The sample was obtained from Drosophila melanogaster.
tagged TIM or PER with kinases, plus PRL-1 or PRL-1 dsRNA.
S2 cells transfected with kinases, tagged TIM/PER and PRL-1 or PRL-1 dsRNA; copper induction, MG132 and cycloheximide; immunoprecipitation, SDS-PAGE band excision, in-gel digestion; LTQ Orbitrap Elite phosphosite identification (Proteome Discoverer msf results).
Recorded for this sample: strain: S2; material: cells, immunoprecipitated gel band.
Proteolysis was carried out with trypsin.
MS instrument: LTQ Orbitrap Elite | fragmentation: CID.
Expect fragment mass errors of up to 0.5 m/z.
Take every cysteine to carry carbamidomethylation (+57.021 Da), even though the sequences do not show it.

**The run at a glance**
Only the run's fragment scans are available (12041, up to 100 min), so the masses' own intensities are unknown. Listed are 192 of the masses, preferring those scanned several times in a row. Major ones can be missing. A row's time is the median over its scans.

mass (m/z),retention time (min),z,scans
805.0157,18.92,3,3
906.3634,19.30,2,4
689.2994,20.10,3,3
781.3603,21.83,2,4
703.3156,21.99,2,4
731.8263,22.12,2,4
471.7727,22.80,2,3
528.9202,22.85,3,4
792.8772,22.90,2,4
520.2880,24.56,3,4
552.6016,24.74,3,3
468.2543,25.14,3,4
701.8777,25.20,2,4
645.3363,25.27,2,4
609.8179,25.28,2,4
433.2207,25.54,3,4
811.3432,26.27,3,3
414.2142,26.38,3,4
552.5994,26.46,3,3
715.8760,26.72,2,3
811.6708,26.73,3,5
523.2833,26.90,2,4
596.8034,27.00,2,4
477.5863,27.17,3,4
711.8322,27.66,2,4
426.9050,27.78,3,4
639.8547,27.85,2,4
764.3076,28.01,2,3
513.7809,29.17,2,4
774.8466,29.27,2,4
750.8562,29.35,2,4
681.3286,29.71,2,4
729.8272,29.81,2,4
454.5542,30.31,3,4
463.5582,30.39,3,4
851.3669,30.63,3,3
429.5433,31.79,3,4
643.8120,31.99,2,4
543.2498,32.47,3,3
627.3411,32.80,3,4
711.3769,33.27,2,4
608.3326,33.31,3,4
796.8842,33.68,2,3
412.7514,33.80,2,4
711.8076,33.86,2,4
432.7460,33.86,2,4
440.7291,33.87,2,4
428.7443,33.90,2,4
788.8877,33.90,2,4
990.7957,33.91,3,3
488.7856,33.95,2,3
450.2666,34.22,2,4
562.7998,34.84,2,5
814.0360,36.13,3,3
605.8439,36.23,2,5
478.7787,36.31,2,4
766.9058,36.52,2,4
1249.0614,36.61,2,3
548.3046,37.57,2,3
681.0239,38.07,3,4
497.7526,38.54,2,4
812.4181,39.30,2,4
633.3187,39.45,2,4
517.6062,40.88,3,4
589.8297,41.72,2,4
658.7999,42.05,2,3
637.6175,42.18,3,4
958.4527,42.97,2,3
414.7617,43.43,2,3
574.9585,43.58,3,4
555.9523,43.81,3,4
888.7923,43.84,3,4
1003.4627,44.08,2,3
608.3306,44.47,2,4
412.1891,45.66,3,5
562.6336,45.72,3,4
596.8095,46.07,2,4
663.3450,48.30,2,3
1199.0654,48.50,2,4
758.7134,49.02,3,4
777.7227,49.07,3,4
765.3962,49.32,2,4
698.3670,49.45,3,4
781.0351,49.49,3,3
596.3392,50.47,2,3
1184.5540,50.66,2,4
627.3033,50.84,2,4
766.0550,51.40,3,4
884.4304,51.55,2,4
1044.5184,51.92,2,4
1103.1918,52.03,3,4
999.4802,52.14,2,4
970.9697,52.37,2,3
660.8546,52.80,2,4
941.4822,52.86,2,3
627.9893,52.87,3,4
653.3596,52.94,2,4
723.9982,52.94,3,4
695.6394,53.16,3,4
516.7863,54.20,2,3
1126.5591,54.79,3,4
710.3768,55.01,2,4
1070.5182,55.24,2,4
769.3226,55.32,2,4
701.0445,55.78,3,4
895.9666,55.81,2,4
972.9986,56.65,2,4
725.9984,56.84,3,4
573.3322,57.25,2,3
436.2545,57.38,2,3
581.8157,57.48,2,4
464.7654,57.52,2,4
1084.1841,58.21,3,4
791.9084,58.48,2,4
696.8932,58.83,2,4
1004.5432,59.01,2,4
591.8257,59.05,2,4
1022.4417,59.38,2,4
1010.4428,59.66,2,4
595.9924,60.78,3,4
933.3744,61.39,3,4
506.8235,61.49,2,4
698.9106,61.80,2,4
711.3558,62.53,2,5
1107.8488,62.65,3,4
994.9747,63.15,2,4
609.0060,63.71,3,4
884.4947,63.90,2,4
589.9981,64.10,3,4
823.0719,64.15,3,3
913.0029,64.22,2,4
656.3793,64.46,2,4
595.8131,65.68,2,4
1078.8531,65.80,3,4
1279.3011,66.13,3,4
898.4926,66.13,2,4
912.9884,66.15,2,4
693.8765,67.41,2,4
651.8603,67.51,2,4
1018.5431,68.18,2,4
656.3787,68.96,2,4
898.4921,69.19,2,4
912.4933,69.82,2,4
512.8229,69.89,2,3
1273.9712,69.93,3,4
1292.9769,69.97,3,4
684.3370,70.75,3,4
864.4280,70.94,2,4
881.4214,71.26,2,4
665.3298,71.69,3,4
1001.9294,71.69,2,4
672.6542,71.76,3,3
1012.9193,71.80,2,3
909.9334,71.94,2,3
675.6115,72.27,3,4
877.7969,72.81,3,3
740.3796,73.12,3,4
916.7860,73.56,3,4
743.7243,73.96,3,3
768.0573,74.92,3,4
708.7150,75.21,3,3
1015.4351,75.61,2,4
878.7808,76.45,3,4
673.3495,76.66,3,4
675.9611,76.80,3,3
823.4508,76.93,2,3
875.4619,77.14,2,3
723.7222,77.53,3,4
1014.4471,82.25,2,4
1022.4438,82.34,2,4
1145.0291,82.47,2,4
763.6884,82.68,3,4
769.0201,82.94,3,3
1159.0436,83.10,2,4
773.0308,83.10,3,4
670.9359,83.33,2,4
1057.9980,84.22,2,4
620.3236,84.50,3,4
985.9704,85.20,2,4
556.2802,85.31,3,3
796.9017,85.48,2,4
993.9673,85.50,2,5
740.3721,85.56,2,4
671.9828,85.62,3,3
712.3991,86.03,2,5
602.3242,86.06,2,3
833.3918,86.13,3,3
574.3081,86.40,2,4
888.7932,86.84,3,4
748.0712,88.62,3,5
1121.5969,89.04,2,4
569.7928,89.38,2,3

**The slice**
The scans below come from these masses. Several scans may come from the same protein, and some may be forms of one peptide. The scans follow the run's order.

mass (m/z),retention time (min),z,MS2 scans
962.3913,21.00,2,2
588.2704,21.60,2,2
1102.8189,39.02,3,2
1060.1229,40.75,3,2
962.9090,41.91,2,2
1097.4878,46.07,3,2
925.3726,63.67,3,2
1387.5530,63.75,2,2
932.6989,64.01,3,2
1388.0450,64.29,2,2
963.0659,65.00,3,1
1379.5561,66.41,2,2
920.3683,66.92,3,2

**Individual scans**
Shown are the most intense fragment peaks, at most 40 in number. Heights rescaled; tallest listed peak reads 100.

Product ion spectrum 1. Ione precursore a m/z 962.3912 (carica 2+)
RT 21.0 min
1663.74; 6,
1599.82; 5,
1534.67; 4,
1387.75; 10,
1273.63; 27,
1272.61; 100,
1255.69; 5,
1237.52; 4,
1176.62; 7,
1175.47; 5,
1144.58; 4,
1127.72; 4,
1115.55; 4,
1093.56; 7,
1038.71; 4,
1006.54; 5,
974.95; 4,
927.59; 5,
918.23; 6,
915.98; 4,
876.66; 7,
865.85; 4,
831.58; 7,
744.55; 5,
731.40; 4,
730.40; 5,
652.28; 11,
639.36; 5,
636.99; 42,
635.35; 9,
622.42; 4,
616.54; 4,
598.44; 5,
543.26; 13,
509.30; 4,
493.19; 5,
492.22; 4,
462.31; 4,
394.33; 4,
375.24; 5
First choice: GDYNSDPPCSSSNPANNK
Reliability: confident, 99%
Peak labels:
ion	m/z
y3	375.24
a5	509.30
y5	543.26
b6-NH3	635.35
y12²⁺	636.99
y6-H2O	639.36
b6	652.28
y7	744.55
y8	831.58
y16²⁺	876.66
b9	1006.54
b10	1093.56
y11	1175.47
y12-NH3	1255.69
y12	1272.61
y12 isotope	1273.63
y13	1387.75
b16	1663.74

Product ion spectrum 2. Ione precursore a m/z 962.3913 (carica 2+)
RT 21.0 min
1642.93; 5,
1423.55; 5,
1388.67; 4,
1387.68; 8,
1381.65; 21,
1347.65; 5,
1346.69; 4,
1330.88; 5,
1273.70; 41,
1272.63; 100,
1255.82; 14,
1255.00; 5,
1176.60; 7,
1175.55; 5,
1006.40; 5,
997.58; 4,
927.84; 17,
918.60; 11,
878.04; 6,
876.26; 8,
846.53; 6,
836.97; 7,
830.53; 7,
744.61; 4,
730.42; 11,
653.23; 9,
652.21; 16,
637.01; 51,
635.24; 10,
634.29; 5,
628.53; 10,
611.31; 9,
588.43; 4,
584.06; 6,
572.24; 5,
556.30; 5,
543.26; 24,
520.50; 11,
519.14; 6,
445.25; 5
The same precursor as scan 1 and at about the same time. Recurring here: scan 1's b6, b9, y5, y7, y11, y12, y12²⁺ and y13.
First choice: GDYNSDPPCSSSNPANNK
Reliability: probable, 90%
Peak labels:
ion	m/z
b5-H2O	519.14
y5	543.26
y11²⁺	588.43
b6-H2O	634.29
b6-NH3	635.24
y12²⁺	637.01
b6	652.21
b6 isotope	653.23
y7	744.61
b8	846.53
y9	918.60
b9	1006.40
y11	1175.55
y12	1272.63
y12 isotope	1273.70
b13	1381.65
y13	1387.68
y13 isotope	1388.67

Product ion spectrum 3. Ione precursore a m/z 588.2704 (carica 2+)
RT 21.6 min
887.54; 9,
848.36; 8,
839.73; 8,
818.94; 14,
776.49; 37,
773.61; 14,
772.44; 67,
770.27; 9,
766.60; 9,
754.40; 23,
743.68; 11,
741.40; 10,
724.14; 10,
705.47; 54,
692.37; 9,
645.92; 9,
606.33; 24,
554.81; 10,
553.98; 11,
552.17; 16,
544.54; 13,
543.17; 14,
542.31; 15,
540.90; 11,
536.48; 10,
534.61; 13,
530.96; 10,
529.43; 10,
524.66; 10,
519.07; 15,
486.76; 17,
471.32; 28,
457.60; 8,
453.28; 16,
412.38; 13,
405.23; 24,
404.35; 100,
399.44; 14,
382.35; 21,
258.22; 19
First choice: PGSSAAVSDPCK
Reliability: probable, 90%
Peak labels:
ion	m/z
b5-H2O	382.35
y3	404.35
y3 isotope	405.23
b6-H2O	453.28
b6	471.32
y5	606.33
y6	705.47
b9-H2O	754.40
b9	772.44
b9 isotope	773.61
y7	776.49

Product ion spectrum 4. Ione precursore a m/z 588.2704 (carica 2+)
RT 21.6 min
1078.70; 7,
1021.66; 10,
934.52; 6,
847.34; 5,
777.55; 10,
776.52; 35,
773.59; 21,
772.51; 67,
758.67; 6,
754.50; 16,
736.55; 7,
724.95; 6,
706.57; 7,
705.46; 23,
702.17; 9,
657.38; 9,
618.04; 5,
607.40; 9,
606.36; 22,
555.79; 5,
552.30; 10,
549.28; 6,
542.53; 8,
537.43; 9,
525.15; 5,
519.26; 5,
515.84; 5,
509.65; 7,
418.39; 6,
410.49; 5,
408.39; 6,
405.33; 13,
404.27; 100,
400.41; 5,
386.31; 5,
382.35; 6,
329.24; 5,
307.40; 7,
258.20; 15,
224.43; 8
The same precursor as scan 3 and at about the same time. Recurring here: that scan's b9, y3, y5, y6 and y7.
First choice: PGSSAAVSDPCK
Reliability: confident, 99%
Peak labels:
ion	m/z
y2	307.40
b4	329.24
b5-H2O	382.35
y3-H2O	386.31
b5	400.41
y3	404.27
y3 isotope	405.33
y4	519.26
b7-H2O	552.30
y5	606.36
y5 isotope	607.40
b8	657.38
y6	705.46
y6 isotope	706.57
b9-H2O	754.50
b9	772.51
b9 isotope	773.59
y7	776.52
y7 isotope	777.55
y9	934.52
y10	1021.66
y11	1078.70

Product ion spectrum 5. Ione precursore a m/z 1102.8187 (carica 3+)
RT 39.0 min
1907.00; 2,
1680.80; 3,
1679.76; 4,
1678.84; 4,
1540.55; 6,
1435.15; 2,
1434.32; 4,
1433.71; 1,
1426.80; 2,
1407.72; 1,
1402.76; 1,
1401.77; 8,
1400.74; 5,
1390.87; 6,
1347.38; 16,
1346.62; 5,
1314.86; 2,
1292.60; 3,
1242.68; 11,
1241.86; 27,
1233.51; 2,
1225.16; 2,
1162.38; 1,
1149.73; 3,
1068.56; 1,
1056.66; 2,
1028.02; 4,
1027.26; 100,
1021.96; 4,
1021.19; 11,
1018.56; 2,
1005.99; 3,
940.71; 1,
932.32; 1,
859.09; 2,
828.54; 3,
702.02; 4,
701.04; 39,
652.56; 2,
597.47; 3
First choice: EVPDSSPIPSVM[+15.9949]GDYNSDPPCSSSNPANNKK
Reliability: probable, 90%
Peak labels:
ion	m/z
y12²⁺	652.56
y13²⁺	701.04
y29-H2O³⁺ or y29-NH3³⁺	1021.19
y29³⁺	1027.26
y21²⁺	1149.73
y23²⁺	1241.86
y25²⁺	1346.62
y13	1400.74

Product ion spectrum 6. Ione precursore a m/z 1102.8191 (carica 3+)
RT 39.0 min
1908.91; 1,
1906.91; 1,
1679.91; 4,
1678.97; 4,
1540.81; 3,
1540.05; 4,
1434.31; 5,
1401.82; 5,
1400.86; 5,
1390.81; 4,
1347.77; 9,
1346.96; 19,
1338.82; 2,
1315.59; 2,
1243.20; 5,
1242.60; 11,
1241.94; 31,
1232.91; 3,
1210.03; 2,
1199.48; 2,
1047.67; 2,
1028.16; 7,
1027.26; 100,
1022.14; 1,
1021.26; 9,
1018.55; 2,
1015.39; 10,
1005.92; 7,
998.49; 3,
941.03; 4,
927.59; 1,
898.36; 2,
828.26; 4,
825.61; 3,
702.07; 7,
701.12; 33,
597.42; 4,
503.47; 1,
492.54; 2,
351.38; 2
The same precursor as scan 5 and at about the same time. The peaks in common include that scan's y13, y13²⁺, y23²⁺, y25²⁺ and y29³⁺.
First choice: EVPDSSPIPSVM[+15.9949]GDYNSDPPCSSSNPANNKK
Reliability: possible, 60%
Peak labels:
ion	m/z
b6-H2O	597.42
y13²⁺	701.12
b8	825.61
y23³⁺	828.26
y29-NH3³⁺ or y29-H2O³⁺	1021.26
y29³⁺	1027.26
y23²⁺	1241.94
y25²⁺	1346.96
y13	1400.86
y13 isotope	1401.82
y29²⁺	1540.05
b18	1906.91

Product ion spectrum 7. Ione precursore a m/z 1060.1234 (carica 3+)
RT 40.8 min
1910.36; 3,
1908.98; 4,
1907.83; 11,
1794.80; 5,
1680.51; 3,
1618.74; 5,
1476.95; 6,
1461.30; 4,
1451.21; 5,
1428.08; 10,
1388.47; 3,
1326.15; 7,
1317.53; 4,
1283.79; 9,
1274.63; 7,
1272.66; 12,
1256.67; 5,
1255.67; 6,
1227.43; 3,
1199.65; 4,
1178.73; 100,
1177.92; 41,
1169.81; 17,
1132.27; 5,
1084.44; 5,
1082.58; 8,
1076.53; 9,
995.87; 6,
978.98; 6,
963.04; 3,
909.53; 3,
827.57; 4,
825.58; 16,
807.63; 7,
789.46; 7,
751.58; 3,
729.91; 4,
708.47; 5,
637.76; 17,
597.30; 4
First choice: EVPDSSPIPSVM[+15.9949]GDYNSDPPCSSSNPANNK
Reliability: possible, 60%
Peak labels:
ion	m/z
b6-H2O	597.30
b8-H2O	807.63
b8	825.58
y20-H2O²⁺	1076.53
y22²⁺	1177.92
y12	1272.66
y25²⁺	1326.15
b14	1428.08

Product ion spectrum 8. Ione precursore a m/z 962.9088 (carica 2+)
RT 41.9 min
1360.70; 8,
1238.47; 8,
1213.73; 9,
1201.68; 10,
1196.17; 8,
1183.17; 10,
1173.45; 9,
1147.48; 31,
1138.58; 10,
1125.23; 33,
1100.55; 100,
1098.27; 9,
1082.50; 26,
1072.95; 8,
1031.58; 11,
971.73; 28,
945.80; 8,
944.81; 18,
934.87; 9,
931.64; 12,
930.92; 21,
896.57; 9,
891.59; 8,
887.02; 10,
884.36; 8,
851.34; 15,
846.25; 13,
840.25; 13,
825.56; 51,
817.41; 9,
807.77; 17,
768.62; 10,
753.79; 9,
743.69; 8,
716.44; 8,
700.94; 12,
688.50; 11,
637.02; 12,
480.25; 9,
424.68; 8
First choice: EVPDSSPIPSVM[+15.9949]GDYNSD
Reliability: possible, 60%
Peak labels:
ion	m/z
y4-H2O	480.25
y7	817.41
b8	825.56
y10-H2O	1082.50
y10	1100.55
y11	1213.73

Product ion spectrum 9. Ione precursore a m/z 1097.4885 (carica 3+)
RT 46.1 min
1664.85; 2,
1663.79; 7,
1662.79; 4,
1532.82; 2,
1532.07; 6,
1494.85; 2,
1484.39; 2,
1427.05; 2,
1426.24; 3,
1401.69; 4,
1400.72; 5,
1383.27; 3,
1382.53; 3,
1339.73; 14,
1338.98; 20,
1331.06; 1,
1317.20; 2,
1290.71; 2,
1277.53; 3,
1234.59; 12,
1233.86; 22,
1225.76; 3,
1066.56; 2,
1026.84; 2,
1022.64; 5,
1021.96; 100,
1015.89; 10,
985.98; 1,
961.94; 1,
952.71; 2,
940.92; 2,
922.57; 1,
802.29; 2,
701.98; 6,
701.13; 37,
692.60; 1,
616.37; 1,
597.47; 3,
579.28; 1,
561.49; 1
Against scan 5, this peptide measures about 15.99 Da lighter. The peaks in common include scan 5's y13 and y13²⁺. Shifted by that mass, divided by the ion's charge: that scan's y23²⁺ to 1233.86, y25²⁺ to 1338.98.
First choice: EVPDSSPIPSVMGDYNSDPPCSSSNPANNKK
Reliability: probable, 90%
Peak labels:
ion	m/z
y13²⁺	701.13
y29-H2O³⁺ or y29-NH3³⁺	1015.89
y19²⁺	1026.84
y23²⁺	1233.86
y25²⁺	1338.98
y13	1400.72
y13 isotope	1401.69
y29²⁺	1532.07

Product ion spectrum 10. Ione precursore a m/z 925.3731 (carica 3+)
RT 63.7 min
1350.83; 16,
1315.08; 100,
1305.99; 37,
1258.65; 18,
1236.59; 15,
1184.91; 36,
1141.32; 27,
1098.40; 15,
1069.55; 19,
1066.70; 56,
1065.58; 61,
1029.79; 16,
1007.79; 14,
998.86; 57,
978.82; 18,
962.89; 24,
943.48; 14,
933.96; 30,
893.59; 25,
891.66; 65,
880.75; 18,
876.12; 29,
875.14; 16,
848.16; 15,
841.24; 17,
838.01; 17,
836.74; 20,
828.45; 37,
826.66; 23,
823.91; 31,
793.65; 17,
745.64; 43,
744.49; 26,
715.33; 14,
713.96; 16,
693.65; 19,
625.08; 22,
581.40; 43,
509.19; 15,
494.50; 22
First choice: YTDSNGNSDDM[+15.9949]DGSSFSSFYSSFIK
Reliability: probable, 90%
Peak labels:
ion	m/z
y4	494.50
y5 or b5	581.40
y6	744.49
y7	891.66
y8	978.82
y9	1065.58
b10	1069.55
b21²⁺	1141.32
b22²⁺	1184.91
y24²⁺ or b24-H2O²⁺	1305.99

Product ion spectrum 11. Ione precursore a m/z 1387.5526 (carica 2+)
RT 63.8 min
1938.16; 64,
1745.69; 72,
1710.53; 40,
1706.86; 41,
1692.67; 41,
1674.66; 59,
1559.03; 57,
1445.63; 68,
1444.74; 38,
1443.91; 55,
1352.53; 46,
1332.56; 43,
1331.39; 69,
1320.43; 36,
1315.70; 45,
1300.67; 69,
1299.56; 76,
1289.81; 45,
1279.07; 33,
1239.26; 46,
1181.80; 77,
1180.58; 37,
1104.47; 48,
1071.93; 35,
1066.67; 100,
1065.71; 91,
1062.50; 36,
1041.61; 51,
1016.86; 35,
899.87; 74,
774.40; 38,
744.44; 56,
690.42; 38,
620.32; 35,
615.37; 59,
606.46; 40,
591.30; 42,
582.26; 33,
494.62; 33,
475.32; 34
Same neutral mass as scan 10, at another charge and at about the same time. Shared peaks include scan 10's y4, y6 and y9.
First choice: YTDSNGNSDDM[+15.9949]DGSSFSSFYSSFIK
Reliability: probable, 90%
Peak labels:
ion	m/z
y4	494.62
b6-H2O	620.32
y6	744.44
y9	1065.71
y11	1299.56
y11 isotope	1300.67
b12	1331.39
b12 isotope	1332.56
y13	1443.91
y13 isotope	1444.74
y14	1559.03

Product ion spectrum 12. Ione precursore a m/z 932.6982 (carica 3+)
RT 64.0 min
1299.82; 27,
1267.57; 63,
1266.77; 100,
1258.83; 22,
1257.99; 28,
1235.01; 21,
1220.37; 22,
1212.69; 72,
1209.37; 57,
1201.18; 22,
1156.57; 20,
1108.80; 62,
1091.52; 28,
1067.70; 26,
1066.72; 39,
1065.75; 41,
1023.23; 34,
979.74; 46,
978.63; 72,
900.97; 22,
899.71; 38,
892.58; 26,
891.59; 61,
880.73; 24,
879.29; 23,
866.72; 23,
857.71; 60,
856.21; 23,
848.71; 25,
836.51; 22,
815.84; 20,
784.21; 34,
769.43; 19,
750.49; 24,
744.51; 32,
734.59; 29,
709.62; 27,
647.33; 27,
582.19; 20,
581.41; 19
First choice: YTDSNGNSDDM[+15.9949]DGSSFSSFYSSFIK + a sodium ion in place of a proton (+21.982 Da) (site open)
Reliability: possible, 40%
Peak labels:
ion	m/z
y5	581.41
y6	744.51
b16²⁺	866.72
y7	891.59
y7 isotope	892.58
b17-H2O²⁺	900.97
y8	978.63
y18²⁺	1023.23
y9	1065.75
y20²⁺ or b20²⁺	1108.80
y21-H2O²⁺	1156.57
y22²⁺	1209.37
y10	1212.69
y23²⁺	1266.77
y11	1299.82

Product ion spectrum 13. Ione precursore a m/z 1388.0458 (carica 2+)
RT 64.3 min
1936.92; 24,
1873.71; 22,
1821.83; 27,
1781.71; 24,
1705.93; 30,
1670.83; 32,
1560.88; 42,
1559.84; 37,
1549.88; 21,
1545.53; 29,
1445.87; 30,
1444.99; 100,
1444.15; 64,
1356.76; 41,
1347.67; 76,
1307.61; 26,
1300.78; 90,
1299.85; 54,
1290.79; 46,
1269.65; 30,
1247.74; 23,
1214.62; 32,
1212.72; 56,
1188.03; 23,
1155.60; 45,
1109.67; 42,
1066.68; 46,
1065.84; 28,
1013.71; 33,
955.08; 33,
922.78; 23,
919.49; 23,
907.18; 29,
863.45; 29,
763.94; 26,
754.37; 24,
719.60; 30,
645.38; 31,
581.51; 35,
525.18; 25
First choice: not identified

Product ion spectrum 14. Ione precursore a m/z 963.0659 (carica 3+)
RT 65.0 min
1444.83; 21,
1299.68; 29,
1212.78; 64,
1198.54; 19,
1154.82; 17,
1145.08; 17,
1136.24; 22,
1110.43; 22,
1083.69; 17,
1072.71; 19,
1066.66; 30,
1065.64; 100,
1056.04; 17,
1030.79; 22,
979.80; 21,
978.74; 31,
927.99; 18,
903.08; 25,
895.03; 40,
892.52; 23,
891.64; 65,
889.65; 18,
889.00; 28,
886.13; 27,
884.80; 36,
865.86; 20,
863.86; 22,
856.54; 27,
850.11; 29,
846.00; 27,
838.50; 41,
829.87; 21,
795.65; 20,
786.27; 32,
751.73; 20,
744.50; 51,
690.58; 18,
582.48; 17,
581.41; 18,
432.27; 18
Relative to scan 10, the neutral mass is about 113.08 Da heavier. Recurring here: that scan's y6, y7, y8 and y9.
First choice: KYTDSN[+0.9840]GNSDDMDGSSFSSFYSSFIK
Reliability: likely, 65%
Also possible: KYTDSNGN[+0.9840]SDDMDGSSFSSFYSSFIK (unlikely, 10%)
Peak labels for the first candidate:
ion	m/z
y5	581.41
y6	744.50
b14²⁺	751.73
b16²⁺	838.50
y7	891.64
y7 isotope	892.52
y16²⁺ or b17-H2O²⁺	903.08
y8	978.74
y8 isotope	979.80
y9	1065.64
y9 isotope	1066.66
b20²⁺	1072.71
b10	1083.69
b21-H2O²⁺	1145.08
b11	1198.54
y10	1212.78
y11	1299.68
b13	1444.83

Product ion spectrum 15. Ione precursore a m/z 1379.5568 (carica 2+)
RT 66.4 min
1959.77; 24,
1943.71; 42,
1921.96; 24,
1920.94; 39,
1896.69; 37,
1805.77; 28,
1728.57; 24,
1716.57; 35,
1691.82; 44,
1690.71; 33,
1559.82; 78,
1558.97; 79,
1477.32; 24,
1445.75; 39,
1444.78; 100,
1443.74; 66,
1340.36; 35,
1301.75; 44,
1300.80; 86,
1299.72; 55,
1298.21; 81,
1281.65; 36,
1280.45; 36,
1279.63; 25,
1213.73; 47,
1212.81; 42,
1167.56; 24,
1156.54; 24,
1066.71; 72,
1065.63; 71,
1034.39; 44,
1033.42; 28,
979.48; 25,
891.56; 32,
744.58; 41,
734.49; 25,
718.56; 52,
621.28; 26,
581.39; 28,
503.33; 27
Compared with scan 11, the neutral mass is about 15.99 Da lighter. The peaks in common include that scan's y6, y9, y11, y13 and y14.
First choice: YTDSNGNSDDMDGSSFSSFYSSFIK
Reliability: probable, 90%
Peak labels:
ion	m/z
b5 or y5	581.39
b6-NH3	621.28
b7-H2O	734.49
y6	744.58
y7	891.56
y9	1065.63
y10	1212.81
y24²⁺	1298.21
y11	1299.72
y13	1443.74
y14	1558.97
y14 isotope	1559.82

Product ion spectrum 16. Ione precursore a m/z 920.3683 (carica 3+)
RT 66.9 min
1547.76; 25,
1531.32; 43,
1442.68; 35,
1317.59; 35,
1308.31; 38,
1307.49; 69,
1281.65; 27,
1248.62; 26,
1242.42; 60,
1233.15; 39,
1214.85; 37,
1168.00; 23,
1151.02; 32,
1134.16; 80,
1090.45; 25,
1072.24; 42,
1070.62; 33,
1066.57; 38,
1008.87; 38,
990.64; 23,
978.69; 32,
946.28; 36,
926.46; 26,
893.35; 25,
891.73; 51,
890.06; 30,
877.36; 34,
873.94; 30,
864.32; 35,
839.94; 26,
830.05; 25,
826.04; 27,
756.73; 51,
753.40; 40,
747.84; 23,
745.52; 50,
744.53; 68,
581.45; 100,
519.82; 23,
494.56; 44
Compared with scan 10, the neutral mass is about 15.01 Da lighter. Recurring here: scan 10's y4, y6 and y8.
First choice: YTDSN[+0.9840]GNSDDMDGSSFSSFYSSFIK
Reliability: possible, 60%
Also possible: YTDSNGN[+0.9840]SDDMDGSSFSSFYSSFIK (unlikely, 15%)
Peak labels for the first candidate:
ion	m/z
y4	494.56
y5	581.45
y6	744.53
b7	753.40
y7 or b17²⁺	891.73
y8	978.69
b10	1070.62
b22-H2O²⁺	1168.00
y11-H2O	1281.65
b24²⁺	1307.49
b15	1547.76

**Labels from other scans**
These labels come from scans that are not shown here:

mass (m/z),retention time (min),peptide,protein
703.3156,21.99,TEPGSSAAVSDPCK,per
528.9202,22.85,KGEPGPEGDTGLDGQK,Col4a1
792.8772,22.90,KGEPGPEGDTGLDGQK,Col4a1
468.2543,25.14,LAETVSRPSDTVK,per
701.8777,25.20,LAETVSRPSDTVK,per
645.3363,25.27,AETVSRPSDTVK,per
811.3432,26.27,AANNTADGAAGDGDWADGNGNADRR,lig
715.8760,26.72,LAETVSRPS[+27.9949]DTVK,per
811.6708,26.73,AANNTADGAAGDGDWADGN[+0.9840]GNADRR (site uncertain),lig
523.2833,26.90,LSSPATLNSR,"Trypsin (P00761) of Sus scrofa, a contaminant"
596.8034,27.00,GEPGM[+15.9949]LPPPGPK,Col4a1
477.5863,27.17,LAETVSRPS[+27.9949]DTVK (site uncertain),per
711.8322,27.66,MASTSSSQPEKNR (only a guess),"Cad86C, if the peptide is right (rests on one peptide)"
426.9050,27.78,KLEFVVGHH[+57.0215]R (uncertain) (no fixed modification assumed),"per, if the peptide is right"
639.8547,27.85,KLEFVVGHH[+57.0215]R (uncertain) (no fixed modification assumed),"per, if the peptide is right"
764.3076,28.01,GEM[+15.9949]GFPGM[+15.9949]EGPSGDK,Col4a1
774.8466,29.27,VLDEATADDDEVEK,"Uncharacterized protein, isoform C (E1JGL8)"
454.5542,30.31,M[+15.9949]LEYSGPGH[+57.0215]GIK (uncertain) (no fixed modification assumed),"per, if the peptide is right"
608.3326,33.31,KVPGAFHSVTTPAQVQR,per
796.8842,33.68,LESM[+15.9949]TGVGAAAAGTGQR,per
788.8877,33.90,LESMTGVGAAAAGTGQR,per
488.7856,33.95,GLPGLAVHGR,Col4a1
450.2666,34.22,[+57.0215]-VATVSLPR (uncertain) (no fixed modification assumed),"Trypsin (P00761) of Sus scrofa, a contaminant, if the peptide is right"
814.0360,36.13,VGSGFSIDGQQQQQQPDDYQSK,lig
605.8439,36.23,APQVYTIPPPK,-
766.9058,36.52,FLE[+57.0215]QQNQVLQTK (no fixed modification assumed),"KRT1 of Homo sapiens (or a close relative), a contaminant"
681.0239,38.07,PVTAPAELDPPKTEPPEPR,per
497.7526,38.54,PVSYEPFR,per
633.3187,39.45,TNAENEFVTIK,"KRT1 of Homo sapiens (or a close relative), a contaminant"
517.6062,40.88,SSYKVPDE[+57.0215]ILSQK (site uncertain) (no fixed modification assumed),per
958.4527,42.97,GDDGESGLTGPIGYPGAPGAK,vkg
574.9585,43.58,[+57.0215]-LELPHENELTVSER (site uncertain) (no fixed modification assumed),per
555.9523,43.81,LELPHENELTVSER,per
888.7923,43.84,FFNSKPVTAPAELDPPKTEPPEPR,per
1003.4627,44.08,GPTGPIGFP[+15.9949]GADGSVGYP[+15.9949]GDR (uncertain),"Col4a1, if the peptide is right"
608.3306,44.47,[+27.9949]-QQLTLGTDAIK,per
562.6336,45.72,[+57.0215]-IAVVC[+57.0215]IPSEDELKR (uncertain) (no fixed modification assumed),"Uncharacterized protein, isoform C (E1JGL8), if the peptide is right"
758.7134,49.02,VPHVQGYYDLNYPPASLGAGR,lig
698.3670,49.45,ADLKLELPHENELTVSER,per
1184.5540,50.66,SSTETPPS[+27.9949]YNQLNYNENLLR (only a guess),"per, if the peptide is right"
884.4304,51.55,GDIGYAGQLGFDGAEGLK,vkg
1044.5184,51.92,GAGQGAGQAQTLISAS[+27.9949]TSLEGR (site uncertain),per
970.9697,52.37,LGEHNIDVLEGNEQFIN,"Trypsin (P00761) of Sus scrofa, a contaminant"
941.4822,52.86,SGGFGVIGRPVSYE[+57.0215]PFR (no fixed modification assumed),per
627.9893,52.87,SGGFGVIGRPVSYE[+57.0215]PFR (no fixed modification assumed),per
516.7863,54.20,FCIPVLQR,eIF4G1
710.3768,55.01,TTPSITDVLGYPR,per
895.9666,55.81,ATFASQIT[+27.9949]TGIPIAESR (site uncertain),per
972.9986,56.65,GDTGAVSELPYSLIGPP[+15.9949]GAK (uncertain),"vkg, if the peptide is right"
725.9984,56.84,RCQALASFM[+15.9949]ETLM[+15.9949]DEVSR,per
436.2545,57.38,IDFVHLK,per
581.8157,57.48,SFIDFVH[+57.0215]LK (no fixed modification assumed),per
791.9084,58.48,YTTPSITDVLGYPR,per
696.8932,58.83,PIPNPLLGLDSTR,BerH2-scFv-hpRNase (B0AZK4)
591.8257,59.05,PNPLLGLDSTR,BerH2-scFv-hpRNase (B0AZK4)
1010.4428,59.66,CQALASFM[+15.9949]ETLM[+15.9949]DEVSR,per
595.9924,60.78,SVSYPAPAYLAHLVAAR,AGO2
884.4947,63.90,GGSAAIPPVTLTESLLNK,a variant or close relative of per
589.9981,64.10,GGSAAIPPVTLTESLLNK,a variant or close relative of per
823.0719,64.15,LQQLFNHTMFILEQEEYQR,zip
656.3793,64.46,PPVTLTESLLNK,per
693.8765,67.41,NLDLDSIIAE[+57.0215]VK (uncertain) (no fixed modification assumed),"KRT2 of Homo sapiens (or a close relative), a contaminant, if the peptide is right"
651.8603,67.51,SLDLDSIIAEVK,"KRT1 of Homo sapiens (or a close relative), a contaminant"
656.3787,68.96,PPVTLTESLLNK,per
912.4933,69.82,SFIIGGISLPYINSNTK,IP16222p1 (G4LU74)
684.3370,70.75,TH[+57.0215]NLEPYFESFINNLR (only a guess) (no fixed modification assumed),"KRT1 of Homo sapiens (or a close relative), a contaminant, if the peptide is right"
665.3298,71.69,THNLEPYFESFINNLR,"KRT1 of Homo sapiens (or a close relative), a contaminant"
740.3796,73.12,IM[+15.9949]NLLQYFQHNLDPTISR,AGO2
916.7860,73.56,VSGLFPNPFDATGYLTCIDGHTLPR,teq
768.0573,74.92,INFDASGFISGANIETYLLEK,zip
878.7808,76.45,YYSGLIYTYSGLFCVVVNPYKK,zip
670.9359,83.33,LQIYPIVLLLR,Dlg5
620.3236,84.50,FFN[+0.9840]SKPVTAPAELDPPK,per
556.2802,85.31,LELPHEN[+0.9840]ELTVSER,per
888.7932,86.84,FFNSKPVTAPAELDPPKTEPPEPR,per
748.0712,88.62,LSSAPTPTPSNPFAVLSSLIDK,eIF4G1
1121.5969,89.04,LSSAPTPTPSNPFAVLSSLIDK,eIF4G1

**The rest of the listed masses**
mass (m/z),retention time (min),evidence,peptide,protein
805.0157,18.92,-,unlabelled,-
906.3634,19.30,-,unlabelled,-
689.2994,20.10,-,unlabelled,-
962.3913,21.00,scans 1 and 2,GDYNSDPPCSSSNPANNK,per
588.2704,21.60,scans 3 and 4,PGSSAAVSDPCK,per
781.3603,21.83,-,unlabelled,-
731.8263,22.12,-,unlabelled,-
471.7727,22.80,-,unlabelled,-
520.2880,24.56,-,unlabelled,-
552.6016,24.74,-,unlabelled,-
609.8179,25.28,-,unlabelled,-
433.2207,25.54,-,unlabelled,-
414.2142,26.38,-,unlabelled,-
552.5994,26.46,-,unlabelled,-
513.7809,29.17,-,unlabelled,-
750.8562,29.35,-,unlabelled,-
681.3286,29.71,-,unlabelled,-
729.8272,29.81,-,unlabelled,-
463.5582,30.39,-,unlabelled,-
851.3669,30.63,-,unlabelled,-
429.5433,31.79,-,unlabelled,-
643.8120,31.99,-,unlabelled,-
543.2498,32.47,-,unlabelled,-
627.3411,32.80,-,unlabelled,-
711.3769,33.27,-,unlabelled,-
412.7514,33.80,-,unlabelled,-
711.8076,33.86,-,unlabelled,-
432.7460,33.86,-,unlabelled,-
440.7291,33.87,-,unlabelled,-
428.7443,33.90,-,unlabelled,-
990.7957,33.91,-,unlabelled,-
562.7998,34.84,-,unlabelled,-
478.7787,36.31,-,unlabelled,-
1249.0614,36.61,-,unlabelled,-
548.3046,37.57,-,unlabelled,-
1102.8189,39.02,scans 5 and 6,EVPDSSPIPSVM[+15.9949]GDYNSDPPCSSSNPANNKK,per
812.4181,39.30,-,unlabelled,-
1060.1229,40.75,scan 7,EVPDSSPIPSVM[+15.9949]GDYNSDPPCSSSNPANNK (uncertain),"per, if the peptide is right"
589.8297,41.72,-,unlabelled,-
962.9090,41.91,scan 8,EVPDSSPIPSVM[+15.9949]GDYNSD (uncertain),"per, if the peptide is right"
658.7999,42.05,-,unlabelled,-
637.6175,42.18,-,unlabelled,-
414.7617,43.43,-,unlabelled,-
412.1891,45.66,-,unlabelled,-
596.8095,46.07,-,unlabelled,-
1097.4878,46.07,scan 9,EVPDSSPIPSVMGDYNSDPPCSSSNPANNKK,per
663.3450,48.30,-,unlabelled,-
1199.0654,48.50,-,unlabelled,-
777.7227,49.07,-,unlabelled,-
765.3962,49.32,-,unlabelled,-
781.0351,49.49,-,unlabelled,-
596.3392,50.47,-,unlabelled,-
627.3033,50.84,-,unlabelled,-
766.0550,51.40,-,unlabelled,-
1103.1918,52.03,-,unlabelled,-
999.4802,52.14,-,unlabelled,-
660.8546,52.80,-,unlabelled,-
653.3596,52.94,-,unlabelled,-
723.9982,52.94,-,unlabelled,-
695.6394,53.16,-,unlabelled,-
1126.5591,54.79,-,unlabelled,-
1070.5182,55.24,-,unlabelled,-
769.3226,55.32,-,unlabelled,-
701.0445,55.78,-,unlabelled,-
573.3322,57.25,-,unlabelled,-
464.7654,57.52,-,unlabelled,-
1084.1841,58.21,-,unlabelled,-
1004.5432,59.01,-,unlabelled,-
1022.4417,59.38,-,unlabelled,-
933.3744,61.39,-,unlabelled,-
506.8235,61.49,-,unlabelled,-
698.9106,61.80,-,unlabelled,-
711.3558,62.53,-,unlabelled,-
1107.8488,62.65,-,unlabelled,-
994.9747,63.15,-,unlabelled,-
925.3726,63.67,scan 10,YTDSNGNSDDM[+15.9949]DGSSFSSFYSSFIK,per
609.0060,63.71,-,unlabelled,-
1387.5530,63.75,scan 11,YTDSNGNSDDM[+15.9949]DGSSFSSFYSSFIK,per
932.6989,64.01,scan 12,"YTDSNGNSDDM[+15.9949]DGSSFSSFYSSFIK plus a sodium ion in place of a proton (+21.982 Da), site not determined (only a guess)","per, if the peptide is right"
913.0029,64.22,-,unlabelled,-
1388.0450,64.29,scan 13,unlabelled,-
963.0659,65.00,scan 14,KYTDSN[+0.9840]GNSDDMDGSSFSSFYSSFIK (uncertain),"per, if the peptide is right"
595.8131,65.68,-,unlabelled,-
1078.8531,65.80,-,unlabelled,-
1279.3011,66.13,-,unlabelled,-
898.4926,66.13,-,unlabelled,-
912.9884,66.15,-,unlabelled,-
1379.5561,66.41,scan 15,YTDSNGNSDDMDGSSFSSFYSSFIK,per
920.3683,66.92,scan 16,YTDSN[+0.9840]GNSDDMDGSSFSSFYSSFIK (uncertain),"per, if the peptide is right"
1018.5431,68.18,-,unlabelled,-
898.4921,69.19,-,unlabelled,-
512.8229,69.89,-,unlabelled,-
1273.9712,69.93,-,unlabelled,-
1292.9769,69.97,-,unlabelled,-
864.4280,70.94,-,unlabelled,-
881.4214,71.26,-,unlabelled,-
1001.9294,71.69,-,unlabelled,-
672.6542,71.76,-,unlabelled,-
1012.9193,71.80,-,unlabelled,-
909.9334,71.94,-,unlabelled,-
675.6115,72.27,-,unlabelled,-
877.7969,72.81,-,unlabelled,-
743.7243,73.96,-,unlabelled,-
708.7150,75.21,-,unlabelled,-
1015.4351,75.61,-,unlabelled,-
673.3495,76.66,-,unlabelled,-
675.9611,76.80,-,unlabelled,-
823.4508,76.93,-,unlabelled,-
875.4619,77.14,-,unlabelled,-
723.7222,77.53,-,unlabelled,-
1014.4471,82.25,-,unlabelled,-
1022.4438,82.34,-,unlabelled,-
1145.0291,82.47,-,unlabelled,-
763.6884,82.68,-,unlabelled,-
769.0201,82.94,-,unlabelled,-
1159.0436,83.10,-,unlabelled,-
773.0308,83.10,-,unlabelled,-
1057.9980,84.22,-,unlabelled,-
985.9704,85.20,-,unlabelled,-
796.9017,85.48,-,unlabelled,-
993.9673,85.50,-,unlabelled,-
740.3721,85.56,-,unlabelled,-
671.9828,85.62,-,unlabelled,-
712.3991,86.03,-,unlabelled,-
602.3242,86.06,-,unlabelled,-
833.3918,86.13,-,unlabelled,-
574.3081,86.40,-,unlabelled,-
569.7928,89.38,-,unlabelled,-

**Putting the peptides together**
- Scans 1, 2, 3, 4, 5, 9, 10, 11 and 15: 4 peptides of Period circadian protein (per, P07663). These scans cover residues 1112-1123 and 1125-1180 of its 1224 residues. Scans 6, 7, 8, 12, 14 and 16 may belong here too.